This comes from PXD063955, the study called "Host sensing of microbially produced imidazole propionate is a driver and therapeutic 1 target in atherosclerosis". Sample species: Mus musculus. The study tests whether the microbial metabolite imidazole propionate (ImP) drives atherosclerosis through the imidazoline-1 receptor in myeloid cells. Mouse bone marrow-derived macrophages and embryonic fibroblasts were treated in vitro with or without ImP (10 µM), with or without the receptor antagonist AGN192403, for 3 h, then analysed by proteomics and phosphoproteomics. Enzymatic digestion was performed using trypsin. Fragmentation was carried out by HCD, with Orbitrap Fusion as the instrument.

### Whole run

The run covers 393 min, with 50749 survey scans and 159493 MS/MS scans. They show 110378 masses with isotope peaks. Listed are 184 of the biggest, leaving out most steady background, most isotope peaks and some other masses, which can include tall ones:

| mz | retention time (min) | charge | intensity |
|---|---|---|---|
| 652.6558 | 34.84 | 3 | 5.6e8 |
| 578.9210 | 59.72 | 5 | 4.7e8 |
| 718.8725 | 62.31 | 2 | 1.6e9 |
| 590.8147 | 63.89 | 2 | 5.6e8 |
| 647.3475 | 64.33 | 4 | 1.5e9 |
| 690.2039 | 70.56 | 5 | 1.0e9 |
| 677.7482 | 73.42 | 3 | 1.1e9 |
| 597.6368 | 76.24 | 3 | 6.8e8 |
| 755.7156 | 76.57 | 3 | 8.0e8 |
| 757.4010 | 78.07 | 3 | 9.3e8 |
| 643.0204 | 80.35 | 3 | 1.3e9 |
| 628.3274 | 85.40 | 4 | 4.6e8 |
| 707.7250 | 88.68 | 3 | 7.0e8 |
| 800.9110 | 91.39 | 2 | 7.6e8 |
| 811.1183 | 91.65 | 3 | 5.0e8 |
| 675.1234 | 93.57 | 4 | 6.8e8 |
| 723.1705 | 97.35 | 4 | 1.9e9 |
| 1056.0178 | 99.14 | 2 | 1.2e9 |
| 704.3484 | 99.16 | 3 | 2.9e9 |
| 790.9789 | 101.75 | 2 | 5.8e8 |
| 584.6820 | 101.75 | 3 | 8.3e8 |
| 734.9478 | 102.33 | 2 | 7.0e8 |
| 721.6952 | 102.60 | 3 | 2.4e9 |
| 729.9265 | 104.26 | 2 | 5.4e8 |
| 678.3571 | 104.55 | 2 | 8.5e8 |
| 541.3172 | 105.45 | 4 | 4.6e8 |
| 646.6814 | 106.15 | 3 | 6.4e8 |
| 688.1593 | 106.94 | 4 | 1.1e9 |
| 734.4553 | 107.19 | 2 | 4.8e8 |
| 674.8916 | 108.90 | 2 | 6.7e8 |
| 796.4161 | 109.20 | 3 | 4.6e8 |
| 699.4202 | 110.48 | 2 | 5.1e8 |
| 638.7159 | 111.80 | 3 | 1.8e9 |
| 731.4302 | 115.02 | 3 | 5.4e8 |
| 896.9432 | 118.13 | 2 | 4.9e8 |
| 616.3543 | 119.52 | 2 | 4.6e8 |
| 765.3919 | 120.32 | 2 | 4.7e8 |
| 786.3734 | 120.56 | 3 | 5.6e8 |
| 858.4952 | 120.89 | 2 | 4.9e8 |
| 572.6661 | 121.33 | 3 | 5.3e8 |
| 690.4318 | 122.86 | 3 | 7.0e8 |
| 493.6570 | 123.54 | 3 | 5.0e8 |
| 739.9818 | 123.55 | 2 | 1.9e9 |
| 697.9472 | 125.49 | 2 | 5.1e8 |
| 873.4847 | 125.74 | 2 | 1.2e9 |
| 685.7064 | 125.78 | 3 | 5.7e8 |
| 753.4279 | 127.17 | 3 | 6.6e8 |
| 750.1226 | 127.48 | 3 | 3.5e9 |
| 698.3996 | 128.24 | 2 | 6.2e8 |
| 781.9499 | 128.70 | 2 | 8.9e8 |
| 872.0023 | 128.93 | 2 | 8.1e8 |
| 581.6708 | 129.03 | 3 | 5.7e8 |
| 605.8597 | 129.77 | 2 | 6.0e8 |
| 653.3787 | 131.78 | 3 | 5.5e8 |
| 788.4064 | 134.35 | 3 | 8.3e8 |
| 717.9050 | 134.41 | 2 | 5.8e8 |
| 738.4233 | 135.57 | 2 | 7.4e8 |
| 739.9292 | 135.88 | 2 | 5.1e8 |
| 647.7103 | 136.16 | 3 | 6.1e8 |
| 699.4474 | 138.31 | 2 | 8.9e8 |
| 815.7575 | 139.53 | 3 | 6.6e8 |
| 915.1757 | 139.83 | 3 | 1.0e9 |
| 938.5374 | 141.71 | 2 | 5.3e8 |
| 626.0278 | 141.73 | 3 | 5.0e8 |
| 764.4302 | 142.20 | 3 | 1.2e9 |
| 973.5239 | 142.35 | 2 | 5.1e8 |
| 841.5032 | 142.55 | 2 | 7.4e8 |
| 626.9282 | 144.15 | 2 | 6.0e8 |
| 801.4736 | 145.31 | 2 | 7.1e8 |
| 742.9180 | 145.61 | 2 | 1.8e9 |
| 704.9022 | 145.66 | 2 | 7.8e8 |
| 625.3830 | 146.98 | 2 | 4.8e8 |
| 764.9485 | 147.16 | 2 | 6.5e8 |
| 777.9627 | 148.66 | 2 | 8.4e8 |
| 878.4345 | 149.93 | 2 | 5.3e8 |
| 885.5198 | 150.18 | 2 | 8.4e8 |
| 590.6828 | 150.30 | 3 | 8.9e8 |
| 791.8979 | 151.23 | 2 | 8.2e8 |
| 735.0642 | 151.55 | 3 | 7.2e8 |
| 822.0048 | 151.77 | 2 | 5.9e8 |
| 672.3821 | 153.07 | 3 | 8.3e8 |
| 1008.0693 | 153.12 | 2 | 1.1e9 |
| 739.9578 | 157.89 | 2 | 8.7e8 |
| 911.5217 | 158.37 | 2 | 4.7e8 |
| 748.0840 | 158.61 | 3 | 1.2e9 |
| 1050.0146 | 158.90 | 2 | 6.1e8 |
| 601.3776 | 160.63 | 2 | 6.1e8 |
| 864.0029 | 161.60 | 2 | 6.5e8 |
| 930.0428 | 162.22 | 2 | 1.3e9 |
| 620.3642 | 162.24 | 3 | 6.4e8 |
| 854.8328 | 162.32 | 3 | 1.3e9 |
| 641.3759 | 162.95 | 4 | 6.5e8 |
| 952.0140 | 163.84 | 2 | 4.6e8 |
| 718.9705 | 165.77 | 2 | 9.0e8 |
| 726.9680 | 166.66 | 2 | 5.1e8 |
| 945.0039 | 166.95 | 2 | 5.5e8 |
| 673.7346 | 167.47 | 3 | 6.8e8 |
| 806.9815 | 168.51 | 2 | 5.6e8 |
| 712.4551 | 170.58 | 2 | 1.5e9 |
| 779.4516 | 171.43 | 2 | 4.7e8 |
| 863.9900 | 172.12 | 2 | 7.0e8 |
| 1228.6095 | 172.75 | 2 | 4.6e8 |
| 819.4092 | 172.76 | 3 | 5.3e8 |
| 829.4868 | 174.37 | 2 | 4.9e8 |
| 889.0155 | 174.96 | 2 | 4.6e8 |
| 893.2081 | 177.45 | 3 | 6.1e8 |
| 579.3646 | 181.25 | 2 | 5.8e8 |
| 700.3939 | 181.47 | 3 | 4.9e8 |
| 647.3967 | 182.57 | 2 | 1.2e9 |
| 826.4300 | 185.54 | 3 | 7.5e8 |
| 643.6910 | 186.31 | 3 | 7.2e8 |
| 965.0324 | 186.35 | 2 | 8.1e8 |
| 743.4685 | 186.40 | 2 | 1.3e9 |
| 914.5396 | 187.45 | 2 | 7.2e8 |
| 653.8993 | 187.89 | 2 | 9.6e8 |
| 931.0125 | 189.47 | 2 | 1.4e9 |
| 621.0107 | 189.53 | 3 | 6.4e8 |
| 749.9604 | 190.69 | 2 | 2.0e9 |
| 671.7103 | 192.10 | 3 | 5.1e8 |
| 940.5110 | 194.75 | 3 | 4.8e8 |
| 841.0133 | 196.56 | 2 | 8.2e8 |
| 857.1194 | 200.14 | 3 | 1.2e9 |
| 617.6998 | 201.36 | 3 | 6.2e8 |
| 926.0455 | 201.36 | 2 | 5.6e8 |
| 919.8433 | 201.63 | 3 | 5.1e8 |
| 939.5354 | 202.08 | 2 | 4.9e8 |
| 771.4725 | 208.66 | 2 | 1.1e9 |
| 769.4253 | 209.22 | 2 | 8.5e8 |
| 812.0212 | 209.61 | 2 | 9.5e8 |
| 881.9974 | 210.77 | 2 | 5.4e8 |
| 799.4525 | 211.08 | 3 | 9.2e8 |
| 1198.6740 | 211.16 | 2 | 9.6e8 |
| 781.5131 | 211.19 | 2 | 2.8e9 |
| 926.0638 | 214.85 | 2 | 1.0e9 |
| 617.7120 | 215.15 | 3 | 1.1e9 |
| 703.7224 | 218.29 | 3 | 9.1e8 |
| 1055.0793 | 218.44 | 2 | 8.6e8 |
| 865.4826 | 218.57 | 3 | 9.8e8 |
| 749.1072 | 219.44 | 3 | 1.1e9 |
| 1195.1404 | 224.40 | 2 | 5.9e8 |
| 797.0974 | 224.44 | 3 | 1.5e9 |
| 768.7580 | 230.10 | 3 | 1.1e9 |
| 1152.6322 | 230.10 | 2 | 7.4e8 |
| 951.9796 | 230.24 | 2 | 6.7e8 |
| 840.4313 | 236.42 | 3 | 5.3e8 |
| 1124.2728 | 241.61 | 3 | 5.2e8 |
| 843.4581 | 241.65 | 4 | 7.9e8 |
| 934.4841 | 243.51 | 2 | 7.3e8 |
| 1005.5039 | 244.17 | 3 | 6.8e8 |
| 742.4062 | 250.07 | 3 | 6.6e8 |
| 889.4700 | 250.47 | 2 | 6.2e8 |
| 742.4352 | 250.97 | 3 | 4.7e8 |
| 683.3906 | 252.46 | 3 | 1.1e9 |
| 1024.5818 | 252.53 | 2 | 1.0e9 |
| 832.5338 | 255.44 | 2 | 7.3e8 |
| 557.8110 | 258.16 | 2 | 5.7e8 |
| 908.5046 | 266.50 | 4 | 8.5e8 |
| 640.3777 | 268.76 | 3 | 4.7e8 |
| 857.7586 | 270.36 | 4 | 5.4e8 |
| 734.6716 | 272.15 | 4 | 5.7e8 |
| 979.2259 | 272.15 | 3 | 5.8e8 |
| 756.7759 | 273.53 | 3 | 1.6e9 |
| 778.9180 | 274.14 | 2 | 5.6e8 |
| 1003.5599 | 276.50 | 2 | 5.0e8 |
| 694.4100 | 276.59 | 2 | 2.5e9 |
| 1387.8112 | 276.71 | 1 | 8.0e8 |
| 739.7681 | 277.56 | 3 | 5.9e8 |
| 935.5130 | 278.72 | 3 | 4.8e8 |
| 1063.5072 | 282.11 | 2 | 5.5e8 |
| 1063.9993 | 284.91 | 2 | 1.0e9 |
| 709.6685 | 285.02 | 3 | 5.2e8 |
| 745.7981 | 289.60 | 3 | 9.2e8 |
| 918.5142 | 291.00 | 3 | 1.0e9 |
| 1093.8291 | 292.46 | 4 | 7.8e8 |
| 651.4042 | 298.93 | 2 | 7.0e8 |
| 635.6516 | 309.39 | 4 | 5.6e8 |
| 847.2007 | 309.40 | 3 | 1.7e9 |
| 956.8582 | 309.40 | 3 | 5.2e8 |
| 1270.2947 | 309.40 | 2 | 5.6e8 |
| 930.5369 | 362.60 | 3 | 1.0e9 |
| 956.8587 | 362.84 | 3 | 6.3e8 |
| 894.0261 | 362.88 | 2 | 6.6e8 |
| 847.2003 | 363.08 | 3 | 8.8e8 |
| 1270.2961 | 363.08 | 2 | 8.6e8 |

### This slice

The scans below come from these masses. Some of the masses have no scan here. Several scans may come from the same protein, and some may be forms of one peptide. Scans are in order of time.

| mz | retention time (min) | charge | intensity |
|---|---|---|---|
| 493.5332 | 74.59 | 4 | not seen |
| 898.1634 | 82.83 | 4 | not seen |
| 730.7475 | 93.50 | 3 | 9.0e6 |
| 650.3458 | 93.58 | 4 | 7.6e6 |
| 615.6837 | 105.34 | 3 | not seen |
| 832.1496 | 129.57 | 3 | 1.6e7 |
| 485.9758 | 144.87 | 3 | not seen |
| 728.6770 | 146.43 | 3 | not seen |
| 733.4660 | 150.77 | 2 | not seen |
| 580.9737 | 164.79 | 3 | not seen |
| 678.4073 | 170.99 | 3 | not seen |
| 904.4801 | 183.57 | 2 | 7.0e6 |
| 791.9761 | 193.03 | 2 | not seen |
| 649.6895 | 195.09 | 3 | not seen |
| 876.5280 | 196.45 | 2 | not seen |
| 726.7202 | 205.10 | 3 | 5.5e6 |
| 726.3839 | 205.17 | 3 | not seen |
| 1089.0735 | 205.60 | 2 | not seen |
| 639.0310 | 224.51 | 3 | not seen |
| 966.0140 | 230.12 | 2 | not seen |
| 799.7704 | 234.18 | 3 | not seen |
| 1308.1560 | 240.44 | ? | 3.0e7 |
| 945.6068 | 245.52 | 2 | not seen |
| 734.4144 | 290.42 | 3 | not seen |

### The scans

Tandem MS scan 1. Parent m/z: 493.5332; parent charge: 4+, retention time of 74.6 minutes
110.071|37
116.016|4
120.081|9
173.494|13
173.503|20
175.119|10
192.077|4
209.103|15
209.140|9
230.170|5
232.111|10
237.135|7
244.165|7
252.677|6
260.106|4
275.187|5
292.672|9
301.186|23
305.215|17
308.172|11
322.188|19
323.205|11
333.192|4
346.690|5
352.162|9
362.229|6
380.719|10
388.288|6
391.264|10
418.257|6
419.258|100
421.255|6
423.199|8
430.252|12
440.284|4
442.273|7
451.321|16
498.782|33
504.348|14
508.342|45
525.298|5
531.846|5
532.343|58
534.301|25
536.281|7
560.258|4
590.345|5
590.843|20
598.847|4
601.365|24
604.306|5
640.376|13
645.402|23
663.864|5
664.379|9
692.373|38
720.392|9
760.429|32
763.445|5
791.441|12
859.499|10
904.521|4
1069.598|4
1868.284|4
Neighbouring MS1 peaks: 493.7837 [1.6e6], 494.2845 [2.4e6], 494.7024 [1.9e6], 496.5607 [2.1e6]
Matches:
* [+304.2071]-NIC[+57.0215]VLAHVDHGK[+304.2071], probability 99%
Ion assignments:
mz,ion
451.321,y1
508.342,y2
645.402,y3
323.205,y3++
760.429,y4
380.719,y4++
859.499,y5
430.252,y5++
498.782,y6++
534.301,y7++
590.843,y8++
640.376,y9++
720.392,y10++
419.258,b1
532.343,b2
692.373,b3
791.441,b4
904.521,b5
663.864,b9++
525.298,y7-H2O++
391.264,a1
504.348,a2
664.379,a3
763.445,a4
209.103,int(AH)
209.140,int(HV-CO)
232.111,int(C[+57.0215]V-CO)
237.135,int(HV)
260.106,int(C[+57.0215]V)
308.172,int(AHV)
322.188,int(LAH)
352.162,int(HVD)
421.255,int(VLAH)
423.199,int(AHVD)
110.071,immonium H
305.215,cleaved tag

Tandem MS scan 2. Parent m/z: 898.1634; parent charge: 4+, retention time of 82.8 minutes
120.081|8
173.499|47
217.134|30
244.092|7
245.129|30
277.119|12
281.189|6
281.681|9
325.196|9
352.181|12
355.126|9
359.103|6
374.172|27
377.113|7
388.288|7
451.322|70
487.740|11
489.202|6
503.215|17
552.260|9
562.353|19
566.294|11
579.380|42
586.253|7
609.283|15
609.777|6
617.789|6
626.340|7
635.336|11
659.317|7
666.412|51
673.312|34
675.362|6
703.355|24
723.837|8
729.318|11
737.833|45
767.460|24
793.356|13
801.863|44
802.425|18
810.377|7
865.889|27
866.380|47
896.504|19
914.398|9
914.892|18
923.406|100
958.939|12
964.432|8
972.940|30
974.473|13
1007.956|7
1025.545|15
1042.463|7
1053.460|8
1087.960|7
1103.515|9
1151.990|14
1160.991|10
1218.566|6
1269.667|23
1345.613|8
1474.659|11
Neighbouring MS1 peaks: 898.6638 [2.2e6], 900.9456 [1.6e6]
Matches:
* [+304.2071]-TC[+57.0215]HVGDENQEQQDVC[+57.0215]SEPFEETSQK[+304.2071], probability 99%
Ion assignments:
mz,ion
451.322,y1
579.380,y2
666.412,y3
767.460,y4
896.504,y5
1025.545,y6
1269.667,y8
635.336,y8++
566.294,b2
703.355,b3
352.181,b3++
802.425,b4
974.473,b6
487.740,b6++
1103.515,b7
552.260,b7++
609.283,b8++
1345.613,b9
673.312,b9++
1474.659,b10
737.833,b10++
801.863,b11++
865.889,b12++
923.406,b13++
972.940,b14++
1160.991,b17++
562.353,y2-NH3
281.681,y2-NH3++
325.196,y3-NH3++
729.318,b10-NH3++
793.356,b11-NH3++
914.398,b13-H2O++
914.892,b13-NH3++
964.432,b14-NH3++
1087.960,b16-NH3++
1151.990,b17-H2O++
675.362,a3
217.134,int(PF-CO)
244.092,int(EN)
245.129,int(PF)
277.119,int(FE)
359.103,int(C[+57.0215]SE-H2O)
374.172,int(EPF)
377.113,int(C[+57.0215]SE)
503.215,int(EPFE)
120.081,immonium F

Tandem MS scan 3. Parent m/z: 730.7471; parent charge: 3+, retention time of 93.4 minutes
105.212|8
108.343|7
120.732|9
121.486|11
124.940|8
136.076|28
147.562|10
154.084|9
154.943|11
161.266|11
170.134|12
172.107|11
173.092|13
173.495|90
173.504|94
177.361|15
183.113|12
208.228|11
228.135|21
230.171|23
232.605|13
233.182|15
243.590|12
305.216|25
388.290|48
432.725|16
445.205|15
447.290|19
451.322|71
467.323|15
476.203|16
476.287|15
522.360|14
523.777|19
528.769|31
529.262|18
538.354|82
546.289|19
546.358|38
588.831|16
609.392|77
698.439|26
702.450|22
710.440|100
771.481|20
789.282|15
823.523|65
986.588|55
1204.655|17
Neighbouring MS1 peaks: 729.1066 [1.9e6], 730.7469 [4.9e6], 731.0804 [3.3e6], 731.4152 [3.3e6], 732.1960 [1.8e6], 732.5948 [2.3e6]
Matches:
* INSDDK[+304.2071]NLYLTASK[+304.2071], probability 99%
Ion assignments:
mz,ion
451.322,y1
538.354,y2
609.392,y3
710.440,y4
823.523,y5
986.588,y6
228.135,b2
546.289,b7++
1204.655,b8
173.092,int(TA)
136.076,immonium Y
305.216,cleaved tag

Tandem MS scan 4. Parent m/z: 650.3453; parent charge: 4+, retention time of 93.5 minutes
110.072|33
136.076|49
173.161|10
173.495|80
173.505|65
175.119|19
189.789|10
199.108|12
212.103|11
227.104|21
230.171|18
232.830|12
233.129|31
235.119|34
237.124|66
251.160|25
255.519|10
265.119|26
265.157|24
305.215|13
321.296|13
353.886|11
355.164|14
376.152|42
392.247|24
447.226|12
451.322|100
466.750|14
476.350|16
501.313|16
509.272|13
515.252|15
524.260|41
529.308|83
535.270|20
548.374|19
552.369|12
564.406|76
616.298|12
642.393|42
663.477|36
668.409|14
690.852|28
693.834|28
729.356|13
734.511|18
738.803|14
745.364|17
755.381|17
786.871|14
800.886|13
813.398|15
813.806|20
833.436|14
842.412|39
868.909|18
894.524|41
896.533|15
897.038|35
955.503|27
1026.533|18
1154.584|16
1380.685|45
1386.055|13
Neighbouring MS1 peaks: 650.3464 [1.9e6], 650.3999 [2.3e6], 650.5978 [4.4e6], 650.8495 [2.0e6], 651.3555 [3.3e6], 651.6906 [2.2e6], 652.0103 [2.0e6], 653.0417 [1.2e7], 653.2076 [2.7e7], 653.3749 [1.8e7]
Matches:
* [+304.2071]-SHLPYDVTPEQALSHSEVQR at M+1, probability 90%
Ion assignments:
mz,ion
175.119,y1
755.381,y6
842.412,y7
955.503,y8
1026.533,y9
1154.584,y10
1380.685,y12
690.852,y12++
392.247,b1
529.308,b2
265.157,b2++
642.393,b3
509.272,b6++
501.313,a2
355.164,int(PEQ)
376.152,int(PYD)
110.072,immonium H
136.076,immonium Y
305.215,cleaved tag

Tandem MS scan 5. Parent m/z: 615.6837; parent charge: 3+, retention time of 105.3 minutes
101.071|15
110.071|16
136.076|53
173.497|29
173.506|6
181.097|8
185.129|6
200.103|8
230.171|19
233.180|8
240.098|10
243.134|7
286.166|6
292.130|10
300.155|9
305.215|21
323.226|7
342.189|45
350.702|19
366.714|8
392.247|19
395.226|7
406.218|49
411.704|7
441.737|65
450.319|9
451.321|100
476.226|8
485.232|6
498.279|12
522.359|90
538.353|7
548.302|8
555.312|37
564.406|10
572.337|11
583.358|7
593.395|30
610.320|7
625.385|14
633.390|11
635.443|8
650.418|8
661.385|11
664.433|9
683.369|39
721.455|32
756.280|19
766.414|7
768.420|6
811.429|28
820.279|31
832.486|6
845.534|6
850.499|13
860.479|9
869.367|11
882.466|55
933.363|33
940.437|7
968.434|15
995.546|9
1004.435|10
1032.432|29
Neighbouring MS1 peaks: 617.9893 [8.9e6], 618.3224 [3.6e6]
Matches:
* [+304.2071]-SYQQALEGAAAK[+304.2071], probability 99%
Ion assignments:
mz,ion
451.321,y1
522.359,y2
593.395,y3
664.433,y4
721.455,y5
850.499,y6
392.247,b1
555.312,b2
683.369,b3
811.429,b4
882.466,b5
995.546,b6
832.486,y6-H2O
185.129,int(AL)
200.103,int(QA)
243.134,int(LE)
292.130,int(YQ)
300.155,int(LEG)
101.071,immonium Q
136.076,immonium Y
305.215,cleaved tag

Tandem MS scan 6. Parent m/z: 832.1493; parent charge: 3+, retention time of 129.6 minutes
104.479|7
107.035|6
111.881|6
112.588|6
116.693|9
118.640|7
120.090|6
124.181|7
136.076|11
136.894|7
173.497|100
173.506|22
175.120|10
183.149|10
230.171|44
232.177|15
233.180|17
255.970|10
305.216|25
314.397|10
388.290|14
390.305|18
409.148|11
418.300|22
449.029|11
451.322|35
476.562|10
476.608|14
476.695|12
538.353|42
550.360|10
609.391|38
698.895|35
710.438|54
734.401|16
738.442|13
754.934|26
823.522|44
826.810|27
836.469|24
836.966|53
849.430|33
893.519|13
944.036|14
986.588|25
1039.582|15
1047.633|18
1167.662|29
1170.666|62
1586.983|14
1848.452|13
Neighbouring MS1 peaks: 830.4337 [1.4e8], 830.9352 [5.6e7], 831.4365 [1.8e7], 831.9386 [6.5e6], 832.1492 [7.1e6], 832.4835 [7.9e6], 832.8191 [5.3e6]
Compared with scan 3, this peptide measures about 304.21 Da heavier. The peaks in common include scan 3's y1, y2, y3, y4, y5 and y6.
Matches:
* [+304.2071]-INSDDK[+304.2071]NLYLTASK[+304.2071], probability 99%
Ion assignments:
mz,ion
451.322,y1
538.353,y2
609.391,y3
710.438,y4
823.522,y5
986.588,y6
418.300,b1
734.401,b4
849.430,b5
754.934,b8++
836.469,b9++
390.305,a1
136.076,immonium Y
305.216,cleaved tag

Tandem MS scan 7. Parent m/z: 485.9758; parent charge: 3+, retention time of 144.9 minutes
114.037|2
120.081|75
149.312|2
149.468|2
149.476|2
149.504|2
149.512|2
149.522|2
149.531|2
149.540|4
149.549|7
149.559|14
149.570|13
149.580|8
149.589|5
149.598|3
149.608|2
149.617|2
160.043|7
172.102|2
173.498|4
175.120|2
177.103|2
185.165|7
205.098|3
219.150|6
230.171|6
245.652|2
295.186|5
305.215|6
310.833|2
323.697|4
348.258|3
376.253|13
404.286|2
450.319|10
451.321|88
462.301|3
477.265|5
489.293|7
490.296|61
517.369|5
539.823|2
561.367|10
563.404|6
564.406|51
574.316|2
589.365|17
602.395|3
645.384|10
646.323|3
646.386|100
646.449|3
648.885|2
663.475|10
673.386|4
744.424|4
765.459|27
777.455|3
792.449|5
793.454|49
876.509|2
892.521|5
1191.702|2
Matches:
* [+304.2071]-ANVGFVIK[+304.2071], probability 99%
Ion assignments:
mz,ion
451.321,y1
564.406,y2
663.475,y3
376.253,b1
490.296,b2
589.365,b3
646.386,b4
793.454,b5
892.521,b6
646.449,y3-NH3
348.258,a1
462.301,a2
561.367,a3
765.459,a5
177.103,int(GF-CO)
205.098,int(GF)
120.081,immonium F
305.215,cleaved tag

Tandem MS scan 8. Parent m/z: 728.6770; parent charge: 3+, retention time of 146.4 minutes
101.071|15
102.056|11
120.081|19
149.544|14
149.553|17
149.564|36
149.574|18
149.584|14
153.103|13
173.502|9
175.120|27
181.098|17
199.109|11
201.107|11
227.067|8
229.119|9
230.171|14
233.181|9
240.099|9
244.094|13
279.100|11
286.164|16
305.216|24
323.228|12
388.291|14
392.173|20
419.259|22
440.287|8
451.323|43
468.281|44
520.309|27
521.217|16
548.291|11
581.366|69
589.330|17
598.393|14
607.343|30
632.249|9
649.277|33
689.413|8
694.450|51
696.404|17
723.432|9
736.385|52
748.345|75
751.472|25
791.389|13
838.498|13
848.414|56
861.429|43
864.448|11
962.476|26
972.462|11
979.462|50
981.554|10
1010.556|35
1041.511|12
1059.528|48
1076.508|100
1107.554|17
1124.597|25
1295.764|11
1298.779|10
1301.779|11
Matches: none found
Seems to contain ions of: [+304.2071]-YLIGSGDNPTIVQEGC[+57.0215]R [z=3] - y1 175.120, y3 392.173, y4 521.217, b2 581.366, y5 649.277, b3 694.450, y6 748.345, b4 751.472, b5 838.498, y7 861.429, y8 962.476, y9 1059.528, b8 1124.597

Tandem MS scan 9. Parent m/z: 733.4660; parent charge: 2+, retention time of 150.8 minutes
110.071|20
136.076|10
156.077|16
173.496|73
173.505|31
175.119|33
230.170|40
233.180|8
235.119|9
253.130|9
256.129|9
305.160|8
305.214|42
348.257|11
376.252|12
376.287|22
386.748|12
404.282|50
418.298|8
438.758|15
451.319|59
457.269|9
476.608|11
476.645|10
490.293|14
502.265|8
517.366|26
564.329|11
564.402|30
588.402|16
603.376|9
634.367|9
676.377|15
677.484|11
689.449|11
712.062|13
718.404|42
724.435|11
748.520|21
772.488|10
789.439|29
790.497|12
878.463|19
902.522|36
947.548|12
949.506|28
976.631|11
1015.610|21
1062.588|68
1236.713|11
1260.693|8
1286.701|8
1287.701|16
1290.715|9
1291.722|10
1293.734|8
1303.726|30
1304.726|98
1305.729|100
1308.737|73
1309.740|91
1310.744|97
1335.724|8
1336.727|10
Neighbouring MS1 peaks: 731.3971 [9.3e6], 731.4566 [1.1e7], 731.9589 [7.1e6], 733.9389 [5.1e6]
Matches:
* [+304.2071]-ANLDAIIK[+304.2071], probability 99%
Ion assignments:
mz,ion
451.319,y1
564.402,y2
677.484,y3
748.520,y4
976.631,y6
376.252,b1
490.293,b2
603.376,b3
718.404,b4
789.439,b5
902.522,b6
1015.610,b7
348.257,a1
305.214,cleaved tag
Probable co-eluting peptide: [+304.2071]-VLATTPSAVFR [z=2] - y1 175.119, b2 517.366, b3 588.402, y6 676.377, b4 689.449, b5 790.497, y9 949.506, y10 1062.588

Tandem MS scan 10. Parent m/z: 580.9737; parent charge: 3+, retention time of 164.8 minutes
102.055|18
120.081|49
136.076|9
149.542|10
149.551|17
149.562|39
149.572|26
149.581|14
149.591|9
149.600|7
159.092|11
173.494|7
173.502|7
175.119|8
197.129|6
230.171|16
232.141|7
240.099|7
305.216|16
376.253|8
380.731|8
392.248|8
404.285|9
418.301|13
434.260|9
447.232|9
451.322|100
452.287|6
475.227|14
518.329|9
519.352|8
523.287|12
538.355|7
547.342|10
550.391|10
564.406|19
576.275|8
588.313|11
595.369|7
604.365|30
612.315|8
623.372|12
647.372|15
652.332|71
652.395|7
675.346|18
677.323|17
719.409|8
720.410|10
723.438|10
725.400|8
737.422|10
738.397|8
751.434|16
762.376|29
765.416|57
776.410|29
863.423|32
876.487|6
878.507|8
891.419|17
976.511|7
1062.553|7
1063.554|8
Matches:
* [+304.2071]-SMELLTSSLNEGR, probability 99%
Ion assignments:
mz,ion
175.119,y1
232.141,y2
475.227,y4
588.313,y5
675.346,y6
762.376,y7
863.423,y8
976.511,y9
392.248,b1
523.287,b2
652.332,b3
765.416,b4
878.507,b5
737.422,a4
102.055,immonium E
305.216,cleaved tag

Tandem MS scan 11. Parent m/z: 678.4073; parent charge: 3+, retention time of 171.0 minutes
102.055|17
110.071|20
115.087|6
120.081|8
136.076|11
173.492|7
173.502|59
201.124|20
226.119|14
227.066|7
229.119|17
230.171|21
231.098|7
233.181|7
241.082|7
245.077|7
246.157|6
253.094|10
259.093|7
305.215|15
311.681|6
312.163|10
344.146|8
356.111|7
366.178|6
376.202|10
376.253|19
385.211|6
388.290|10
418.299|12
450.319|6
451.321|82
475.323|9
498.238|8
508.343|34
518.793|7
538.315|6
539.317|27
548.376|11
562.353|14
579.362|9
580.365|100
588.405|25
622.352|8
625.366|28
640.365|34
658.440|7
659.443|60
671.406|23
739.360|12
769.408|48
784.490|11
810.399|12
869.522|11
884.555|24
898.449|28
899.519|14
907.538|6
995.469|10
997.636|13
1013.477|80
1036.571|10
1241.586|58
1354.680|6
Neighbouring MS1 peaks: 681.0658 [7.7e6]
Matches:
* [+304.2071]-LGLAPQIHDLYGK[+304.2071], probability 99%
Ion assignments:
mz,ion
451.321,y1
508.343,y2
671.406,y3
784.490,y4
899.519,y5
1036.571,y6
518.793,y6++
418.299,b1
475.323,b2
588.405,b3
659.443,b4
884.555,b6
997.636,b7
625.366,b9++
366.178,int(IHD)
110.071,immonium H
136.076,immonium Y
305.215,cleaved tag

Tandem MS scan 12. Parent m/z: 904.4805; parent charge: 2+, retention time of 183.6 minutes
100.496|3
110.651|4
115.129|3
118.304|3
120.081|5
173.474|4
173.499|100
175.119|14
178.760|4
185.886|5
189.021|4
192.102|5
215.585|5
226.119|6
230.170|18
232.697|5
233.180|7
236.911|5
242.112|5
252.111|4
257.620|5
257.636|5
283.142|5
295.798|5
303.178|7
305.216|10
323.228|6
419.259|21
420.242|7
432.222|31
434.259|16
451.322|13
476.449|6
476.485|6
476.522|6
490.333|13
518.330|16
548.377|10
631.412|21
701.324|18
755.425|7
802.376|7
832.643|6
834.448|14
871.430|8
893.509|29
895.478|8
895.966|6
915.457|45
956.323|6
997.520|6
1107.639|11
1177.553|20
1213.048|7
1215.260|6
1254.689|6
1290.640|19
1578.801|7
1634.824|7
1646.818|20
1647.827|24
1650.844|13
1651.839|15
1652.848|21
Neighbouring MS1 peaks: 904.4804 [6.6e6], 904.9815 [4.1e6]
Matches:
* [+304.2071]-NVIFDITPGDEAGR, probability 99%
Ion assignments:
mz,ion
175.119,y1
303.178,y3
432.222,y4
701.324,y7
802.376,y8
915.457,y9
1177.553,y11
1290.640,y12
419.259,b1
518.330,b2
631.412,b3
893.509,b5
1107.639,b7
490.333,a2
895.478,precursor-H2O++
895.966,precursor-NH3++
120.081,immonium F
305.216,cleaved tag

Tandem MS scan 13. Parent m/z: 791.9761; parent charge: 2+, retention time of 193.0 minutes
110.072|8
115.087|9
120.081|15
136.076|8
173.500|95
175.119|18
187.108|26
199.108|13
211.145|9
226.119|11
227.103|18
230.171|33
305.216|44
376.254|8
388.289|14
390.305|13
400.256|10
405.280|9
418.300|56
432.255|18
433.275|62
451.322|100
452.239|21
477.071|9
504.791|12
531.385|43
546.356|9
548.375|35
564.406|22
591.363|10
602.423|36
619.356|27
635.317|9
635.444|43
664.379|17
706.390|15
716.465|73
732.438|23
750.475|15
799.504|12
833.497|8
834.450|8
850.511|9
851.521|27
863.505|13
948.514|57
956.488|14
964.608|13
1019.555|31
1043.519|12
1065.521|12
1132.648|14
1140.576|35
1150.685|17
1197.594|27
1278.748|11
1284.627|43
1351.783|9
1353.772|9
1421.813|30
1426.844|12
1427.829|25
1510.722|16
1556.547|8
Matches:
* [+304.2071]-QWLTDALK[+304.2071], probability 99%
Ion assignments:
mz,ion
451.322,y1
564.406,y2
635.444,y3
750.475,y4
851.521,y5
964.608,y6
1150.685,y7
433.275,b1
619.356,b2
732.438,b3
833.497,b4
948.514,b5
1019.555,b6
1132.648,b7
405.280,a1
591.363,a2
305.216,cleaved tag
Probable co-eluting peptide: [+304.2071]-LIANM[+15.9949]PESGPSYEFQLTR [z=3] - y1 175.119, b2 531.385, b3 602.423, y5 664.379, b4 716.465, b5 863.505, y7 956.488, y8 1043.519, y9 1140.576, y10 1197.594, y11 1284.627, y13 1510.722

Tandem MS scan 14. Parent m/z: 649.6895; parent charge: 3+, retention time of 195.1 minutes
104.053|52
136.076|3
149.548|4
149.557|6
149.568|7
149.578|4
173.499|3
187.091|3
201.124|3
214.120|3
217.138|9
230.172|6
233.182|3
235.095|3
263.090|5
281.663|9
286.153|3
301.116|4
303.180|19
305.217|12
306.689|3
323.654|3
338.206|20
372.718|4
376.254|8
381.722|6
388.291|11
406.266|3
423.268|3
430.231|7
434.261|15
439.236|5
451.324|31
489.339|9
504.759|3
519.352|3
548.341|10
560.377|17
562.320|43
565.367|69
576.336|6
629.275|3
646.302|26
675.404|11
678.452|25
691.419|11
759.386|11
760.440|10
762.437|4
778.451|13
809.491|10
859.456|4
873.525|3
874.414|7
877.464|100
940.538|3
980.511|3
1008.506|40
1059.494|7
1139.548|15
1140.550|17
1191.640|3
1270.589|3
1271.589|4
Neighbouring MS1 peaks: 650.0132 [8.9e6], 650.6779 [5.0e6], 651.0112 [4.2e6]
Matches:
* [+304.2071]-EQLSDMM[+15.9949]ILDK[+304.2071], probability 90%
Ion assignments:
mz,ion
451.324,y1
434.261,b1
562.320,b2
675.404,b3
762.437,b4
877.464,b5
1008.506,b6
548.341,y2-H2O
859.456,b5-H2O
406.266,a1
980.511,a6
201.124,int(LS)
104.053,immonium M
305.217,cleaved tag
Probable co-eluting peptide: [+304.2071]-AIAMSLGQDIPMDQR [z=3] - y2 303.180, b2 489.339, b3 560.377, y5 646.302, b4 691.419, y6 759.386, b5 778.451, y7 874.414, y9 1059.494, b9 1191.640

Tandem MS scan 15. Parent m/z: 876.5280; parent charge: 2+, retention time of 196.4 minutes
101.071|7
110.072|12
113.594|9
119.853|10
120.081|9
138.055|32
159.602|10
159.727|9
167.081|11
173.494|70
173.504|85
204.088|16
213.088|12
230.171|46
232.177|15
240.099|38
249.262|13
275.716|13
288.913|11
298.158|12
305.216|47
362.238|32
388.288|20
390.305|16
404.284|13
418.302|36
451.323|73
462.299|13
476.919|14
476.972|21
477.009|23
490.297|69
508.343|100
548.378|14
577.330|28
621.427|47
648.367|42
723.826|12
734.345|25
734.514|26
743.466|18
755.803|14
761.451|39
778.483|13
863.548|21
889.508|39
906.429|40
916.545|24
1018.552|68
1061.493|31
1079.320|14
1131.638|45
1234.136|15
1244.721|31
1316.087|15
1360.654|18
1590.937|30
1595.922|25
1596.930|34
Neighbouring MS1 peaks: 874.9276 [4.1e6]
Matches:
* [+304.2071]-GQSALQEILGK[+304.2071], probability 99%
Ion assignments:
mz,ion
451.323,y1
508.343,y2
621.427,y3
734.514,y4
863.548,y5
362.238,b1
490.297,b2
577.330,b3
648.367,b4
761.451,b5
889.508,b6
1018.552,b7
1131.638,b8
1244.721,b9
462.299,a2
101.071,immonium Q
305.216,cleaved tag

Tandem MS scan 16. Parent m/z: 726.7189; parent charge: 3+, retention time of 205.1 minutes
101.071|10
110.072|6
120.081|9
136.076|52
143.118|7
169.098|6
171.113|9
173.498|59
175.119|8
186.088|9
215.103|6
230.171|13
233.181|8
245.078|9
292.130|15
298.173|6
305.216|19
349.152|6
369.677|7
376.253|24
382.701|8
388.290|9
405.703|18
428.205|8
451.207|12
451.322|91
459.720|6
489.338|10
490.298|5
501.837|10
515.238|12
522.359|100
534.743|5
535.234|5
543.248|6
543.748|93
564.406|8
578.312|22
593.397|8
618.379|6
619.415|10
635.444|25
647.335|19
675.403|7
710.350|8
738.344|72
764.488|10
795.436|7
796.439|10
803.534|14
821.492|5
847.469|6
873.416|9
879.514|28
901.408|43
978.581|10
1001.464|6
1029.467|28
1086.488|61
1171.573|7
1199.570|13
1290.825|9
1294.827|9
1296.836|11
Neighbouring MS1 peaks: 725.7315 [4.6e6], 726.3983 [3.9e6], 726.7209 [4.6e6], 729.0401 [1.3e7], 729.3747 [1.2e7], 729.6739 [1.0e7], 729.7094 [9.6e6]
Matches:
* [+304.2071]-ASDC[+57.0215]YQGLVDELAK[+304.2071] at M+1, probability 99%
Ion assignments:
mz,ion
451.322,y1
522.359,y2
635.444,y3
764.488,y4
879.514,y5
978.581,y6
376.253,b1
578.312,b3
738.344,b4
901.408,b5
1029.467,b6
1086.488,b7
1199.570,b8
710.350,a4
873.416,a5
1171.573,a8
143.118,int(GL-CO)
171.113,int(GL)
186.088,int(QG)
215.103,int(VD)
245.078,int(DE)
292.130,int(YQ)
349.152,int(YQG)
101.071,immonium Q
136.076,immonium Y
305.216,cleaved tag

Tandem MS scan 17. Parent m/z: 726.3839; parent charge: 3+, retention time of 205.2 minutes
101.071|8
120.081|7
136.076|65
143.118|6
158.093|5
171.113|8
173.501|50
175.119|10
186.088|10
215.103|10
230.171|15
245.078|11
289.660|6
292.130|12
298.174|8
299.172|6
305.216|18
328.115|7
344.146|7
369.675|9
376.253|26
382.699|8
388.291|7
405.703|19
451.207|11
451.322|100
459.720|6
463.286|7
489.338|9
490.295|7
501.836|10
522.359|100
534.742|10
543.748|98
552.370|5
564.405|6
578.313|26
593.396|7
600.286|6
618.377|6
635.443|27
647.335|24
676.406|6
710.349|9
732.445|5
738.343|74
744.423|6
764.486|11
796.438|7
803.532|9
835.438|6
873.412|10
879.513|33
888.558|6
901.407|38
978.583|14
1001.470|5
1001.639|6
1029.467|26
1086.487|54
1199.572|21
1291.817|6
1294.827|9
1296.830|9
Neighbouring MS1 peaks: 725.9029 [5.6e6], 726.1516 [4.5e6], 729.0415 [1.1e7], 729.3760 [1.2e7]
Matches:
* [+304.2071]-ASDC[+57.0215]YQGLVDELAK[+304.2071], probability 99%
Ion assignments:
mz,ion
451.322,y1
522.359,y2
635.443,y3
764.486,y4
879.513,y5
978.583,y6
376.253,b1
463.286,b2
578.313,b3
738.343,b4
901.407,b5
1029.467,b6
1086.487,b7
1199.572,b8
710.349,a4
873.412,a5
1001.470,a6
143.118,int(GL-CO)
158.093,int(QG-CO)
171.113,int(GL)
186.088,int(QG)
215.103,int(VD)
245.078,int(DE)
292.130,int(YQ)
299.172,int(QGL)
344.146,int(VDE)
101.071,immonium Q
136.076,immonium Y
305.216,cleaved tag

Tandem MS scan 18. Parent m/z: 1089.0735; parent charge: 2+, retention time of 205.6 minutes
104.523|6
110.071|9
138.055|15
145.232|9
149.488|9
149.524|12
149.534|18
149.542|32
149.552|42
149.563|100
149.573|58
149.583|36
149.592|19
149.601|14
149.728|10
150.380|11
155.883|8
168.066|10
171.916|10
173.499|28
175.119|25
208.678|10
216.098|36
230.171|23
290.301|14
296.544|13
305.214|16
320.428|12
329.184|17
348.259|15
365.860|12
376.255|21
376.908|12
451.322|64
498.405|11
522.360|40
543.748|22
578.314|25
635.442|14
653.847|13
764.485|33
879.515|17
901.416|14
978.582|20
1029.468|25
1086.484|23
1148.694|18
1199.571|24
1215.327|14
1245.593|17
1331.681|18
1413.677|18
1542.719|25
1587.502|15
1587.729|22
The same neutral mass as scan 17, in a different charge state and at about the same time. The peaks in common include scan 17's b7, b8, y1, y2, y3, y4, y5 and y6.
Matches:
* [+304.2071]-ASDC[+57.0215]YQGLVDELAK[+304.2071], probability 99%
Ion assignments:
mz,ion
451.322,y1
522.360,y2
635.442,y3
764.485,y4
879.515,y5
978.582,y6
1148.694,y8
376.255,b1
578.314,b3
901.416,b5
1029.468,b6
1086.484,b7
1199.571,b8
1413.677,b10
1542.719,b11
348.259,a1
305.214,cleaved tag

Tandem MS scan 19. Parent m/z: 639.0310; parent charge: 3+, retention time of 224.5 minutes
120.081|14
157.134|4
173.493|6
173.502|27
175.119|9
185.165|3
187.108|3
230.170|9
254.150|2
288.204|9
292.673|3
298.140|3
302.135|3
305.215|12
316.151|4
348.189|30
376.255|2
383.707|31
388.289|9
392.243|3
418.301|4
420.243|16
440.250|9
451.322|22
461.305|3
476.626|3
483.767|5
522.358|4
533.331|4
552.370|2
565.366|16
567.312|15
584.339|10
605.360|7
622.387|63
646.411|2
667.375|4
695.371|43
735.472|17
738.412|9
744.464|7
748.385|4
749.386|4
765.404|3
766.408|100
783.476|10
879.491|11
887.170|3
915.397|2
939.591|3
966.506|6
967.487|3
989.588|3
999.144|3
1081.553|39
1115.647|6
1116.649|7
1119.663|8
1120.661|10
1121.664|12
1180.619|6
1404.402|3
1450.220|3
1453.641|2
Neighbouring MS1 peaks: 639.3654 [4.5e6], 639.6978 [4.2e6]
Matches:
* [+304.2071]-DFQAISDVIGNK[+304.2071], probability 99%
Ion assignments:
mz,ion
451.322,y1
565.366,y2
622.387,y3
735.472,y4
420.243,b1
567.312,b2
695.371,b3
766.408,b4
879.491,b5
1081.553,b7
1180.619,b8
605.360,y3-NH3
749.386,b4-NH3
667.375,a3
738.412,a4
298.140,int(ISD-H2O)
302.135,int(SDV)
316.151,int(ISD)
120.081,immonium F
305.215,cleaved tag

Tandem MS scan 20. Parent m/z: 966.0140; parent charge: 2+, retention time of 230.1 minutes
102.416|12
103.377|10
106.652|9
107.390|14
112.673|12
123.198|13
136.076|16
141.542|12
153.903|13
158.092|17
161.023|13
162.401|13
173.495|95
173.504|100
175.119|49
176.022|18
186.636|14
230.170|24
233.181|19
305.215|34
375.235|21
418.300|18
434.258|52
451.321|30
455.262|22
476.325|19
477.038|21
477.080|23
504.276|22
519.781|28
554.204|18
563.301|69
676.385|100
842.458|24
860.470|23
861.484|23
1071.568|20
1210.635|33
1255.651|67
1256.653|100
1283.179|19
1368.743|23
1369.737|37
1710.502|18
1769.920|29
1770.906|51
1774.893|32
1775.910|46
Matches:
* [+304.2071]-EELPSPVELEESLR, probability 99%
Ion assignments:
mz,ion
175.119,y1
375.235,y3
504.276,y4
1071.568,y9
1255.651,y11
1368.743,y12
434.258,b1
563.301,b2
676.385,b3
860.470,b5
158.092,y1-NH3
842.458,b5-H2O
305.215,cleaved tag
1256.653,y11 M+1
1369.737,y12 M+1

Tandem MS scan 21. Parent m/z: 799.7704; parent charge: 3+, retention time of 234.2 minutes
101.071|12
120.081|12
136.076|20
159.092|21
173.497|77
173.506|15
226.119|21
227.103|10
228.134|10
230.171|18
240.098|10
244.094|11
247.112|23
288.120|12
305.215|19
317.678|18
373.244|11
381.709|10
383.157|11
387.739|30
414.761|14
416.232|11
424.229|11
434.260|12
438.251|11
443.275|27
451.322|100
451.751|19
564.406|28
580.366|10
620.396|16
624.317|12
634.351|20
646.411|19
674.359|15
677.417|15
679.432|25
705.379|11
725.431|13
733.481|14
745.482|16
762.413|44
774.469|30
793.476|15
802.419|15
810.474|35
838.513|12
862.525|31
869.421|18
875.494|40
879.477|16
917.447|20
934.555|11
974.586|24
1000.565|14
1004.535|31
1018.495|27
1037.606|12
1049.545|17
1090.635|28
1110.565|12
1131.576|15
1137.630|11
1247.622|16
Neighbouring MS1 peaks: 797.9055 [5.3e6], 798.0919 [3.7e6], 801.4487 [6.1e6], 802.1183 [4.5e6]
Matches:
* [+304.2071]-SNQQLEQDLNLMDIK[+304.2071], probability 99%
Ion assignments:
mz,ion
451.322,y1
564.406,y2
679.432,y3
810.474,y4
1037.606,y6
634.351,b3
762.413,b4
875.494,b5
1004.535,b6
1247.622,b8
101.071,immonium Q
305.215,cleaved tag

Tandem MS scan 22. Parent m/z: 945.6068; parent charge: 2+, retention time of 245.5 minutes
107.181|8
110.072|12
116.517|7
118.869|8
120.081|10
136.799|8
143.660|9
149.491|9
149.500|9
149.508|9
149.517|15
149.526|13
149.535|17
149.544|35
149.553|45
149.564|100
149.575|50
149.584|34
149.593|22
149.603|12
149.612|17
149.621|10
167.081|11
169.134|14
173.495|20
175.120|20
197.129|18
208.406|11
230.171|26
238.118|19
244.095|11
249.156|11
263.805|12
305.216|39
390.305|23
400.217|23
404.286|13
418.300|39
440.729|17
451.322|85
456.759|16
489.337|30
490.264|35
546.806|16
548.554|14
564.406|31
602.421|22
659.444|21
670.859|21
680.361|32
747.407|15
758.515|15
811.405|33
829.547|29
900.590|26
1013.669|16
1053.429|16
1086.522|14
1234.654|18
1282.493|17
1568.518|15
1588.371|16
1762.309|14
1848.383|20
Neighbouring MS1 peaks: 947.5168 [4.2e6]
Matches:
* [+304.2071]-IALGVAAINQAIK[+304.2071], probability 99%
Ion assignments:
mz,ion
451.322,y1
564.406,y2
418.300,b1
489.337,b2
602.421,b3
659.444,b4
758.515,b5
829.547,b6
900.590,b7
1013.669,b8
390.305,a1
305.216,cleaved tag

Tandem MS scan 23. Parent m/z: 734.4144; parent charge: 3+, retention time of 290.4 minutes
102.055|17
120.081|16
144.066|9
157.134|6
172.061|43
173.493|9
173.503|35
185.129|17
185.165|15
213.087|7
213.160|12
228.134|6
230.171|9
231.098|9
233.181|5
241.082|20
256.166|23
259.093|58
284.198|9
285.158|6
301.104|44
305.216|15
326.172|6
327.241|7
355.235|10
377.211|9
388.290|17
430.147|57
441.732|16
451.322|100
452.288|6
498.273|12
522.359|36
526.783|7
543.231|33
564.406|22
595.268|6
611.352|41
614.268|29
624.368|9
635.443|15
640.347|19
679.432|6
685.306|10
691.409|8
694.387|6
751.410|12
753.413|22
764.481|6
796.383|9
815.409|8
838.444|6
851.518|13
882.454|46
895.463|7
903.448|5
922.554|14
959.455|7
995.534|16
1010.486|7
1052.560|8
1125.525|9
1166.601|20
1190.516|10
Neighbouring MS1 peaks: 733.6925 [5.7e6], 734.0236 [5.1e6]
Matches:
* [+304.2071]-FTAEELGNIASELAK[+304.2071], probability 99%
Ion assignments:
mz,ion
451.322,y1
522.359,y2
635.443,y3
764.481,y4
851.518,y5
922.554,y6
452.288,b1
624.368,b3
753.413,b4
882.454,b5
995.534,b6
1052.560,b7
1166.601,b8
285.158,int(LGN)
102.055,immonium E
120.081,immonium F
305.216,cleaved tag

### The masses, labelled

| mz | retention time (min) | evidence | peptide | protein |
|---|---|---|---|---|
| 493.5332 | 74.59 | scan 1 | [+304.2071]-NIC[+57.0215]VLAHVDHGK[+304.2071] | Efl1 |
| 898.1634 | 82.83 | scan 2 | [+304.2071]-TC[+57.0215]HVGDENQEQQDVC[+57.0215]SEPFEETSQK[+304.2071] | Efl1 |
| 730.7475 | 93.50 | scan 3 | INSDDK[+304.2071]NLYLTASK[+304.2071] | Rab34 |
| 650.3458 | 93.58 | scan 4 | [+304.2071]-SHLPYDVTPEQALSHSEVQR at M+1 | Iqgap3 |
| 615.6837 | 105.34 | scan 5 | [+304.2071]-SYQQALEGAAAK[+304.2071] | Iqgap3 |
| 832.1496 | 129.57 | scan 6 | [+304.2071]-INSDDK[+304.2071]NLYLTASK[+304.2071] | Rab34 |
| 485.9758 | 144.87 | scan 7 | [+304.2071]-ANVGFVIK[+304.2071] | Iqgap3 |
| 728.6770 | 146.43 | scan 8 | unassigned | - |
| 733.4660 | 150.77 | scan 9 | [+304.2071]-ANLDAIIK[+304.2071] | Iqgap3 |
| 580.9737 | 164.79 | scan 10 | [+304.2071]-SMELLTSSLNEGR | Efl1 |
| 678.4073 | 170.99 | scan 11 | [+304.2071]-LGLAPQIHDLYGK[+304.2071] | Iqgap3 |
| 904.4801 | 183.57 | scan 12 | [+304.2071]-NVIFDITPGDEAGR | Iqgap3 |
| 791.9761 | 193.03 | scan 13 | [+304.2071]-QWLTDALK[+304.2071] | Rab34 |
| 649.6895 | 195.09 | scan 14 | [+304.2071]-EQLSDMM[+15.9949]ILDK[+304.2071] | Iqgap3 |
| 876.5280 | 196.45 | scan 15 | [+304.2071]-GQSALQEILGK[+304.2071] | Iqgap3 |
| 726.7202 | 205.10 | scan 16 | [+304.2071]-ASDC[+57.0215]YQGLVDELAK[+304.2071] at M+1 | Iqgap3 |
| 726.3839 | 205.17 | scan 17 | [+304.2071]-ASDC[+57.0215]YQGLVDELAK[+304.2071] | Iqgap3 |
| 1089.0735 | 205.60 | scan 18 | [+304.2071]-ASDC[+57.0215]YQGLVDELAK[+304.2071] | Iqgap3 |
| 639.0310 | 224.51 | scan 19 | [+304.2071]-DFQAISDVIGNK[+304.2071] | Rcor1 |
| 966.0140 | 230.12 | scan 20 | [+304.2071]-EELPSPVELEESLR | Iqgap3 |
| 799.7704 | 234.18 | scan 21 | [+304.2071]-SNQQLEQDLNLMDIK[+304.2071] | Iqgap3 |
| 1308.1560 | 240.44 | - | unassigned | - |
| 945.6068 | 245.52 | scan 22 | [+304.2071]-IALGVAAINQAIK[+304.2071] | Iqgap3 |
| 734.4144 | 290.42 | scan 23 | [+304.2071]-FTAEELGNIASELAK[+304.2071] | Iqgap3 |

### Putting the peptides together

- Scans 1, 2 and 10: 3 peptides of Elongation factor-like GTPase 1 (Efl1, Q8C0D5). These scans cover residues 21-32, 775-787 and 928-952 of its 1127 residues.
- Scans 3, 6 and 13: 2 peptides of Ras-related protein Rab-34 (Rab34, Q64008). These scans cover residues 145-152 and 239-252 of its 259 residues.
- Scans 4, 5, 7, 9, 11, 12, 14, 15, 16, 17, 18, 20, 21, 22 and 23: 13 peptides of IQ motif containing GTPase activating protein 3 (Iqgap3, F8VQ29). These scans cover residues 50-63, 152-164, 167-181, 610-622, 650-661, 730-737, 790-797, 888-902, 929-939, 1049-1059, 1095-1114, 1456-1469 and 1562-1575 of its 1632 residues.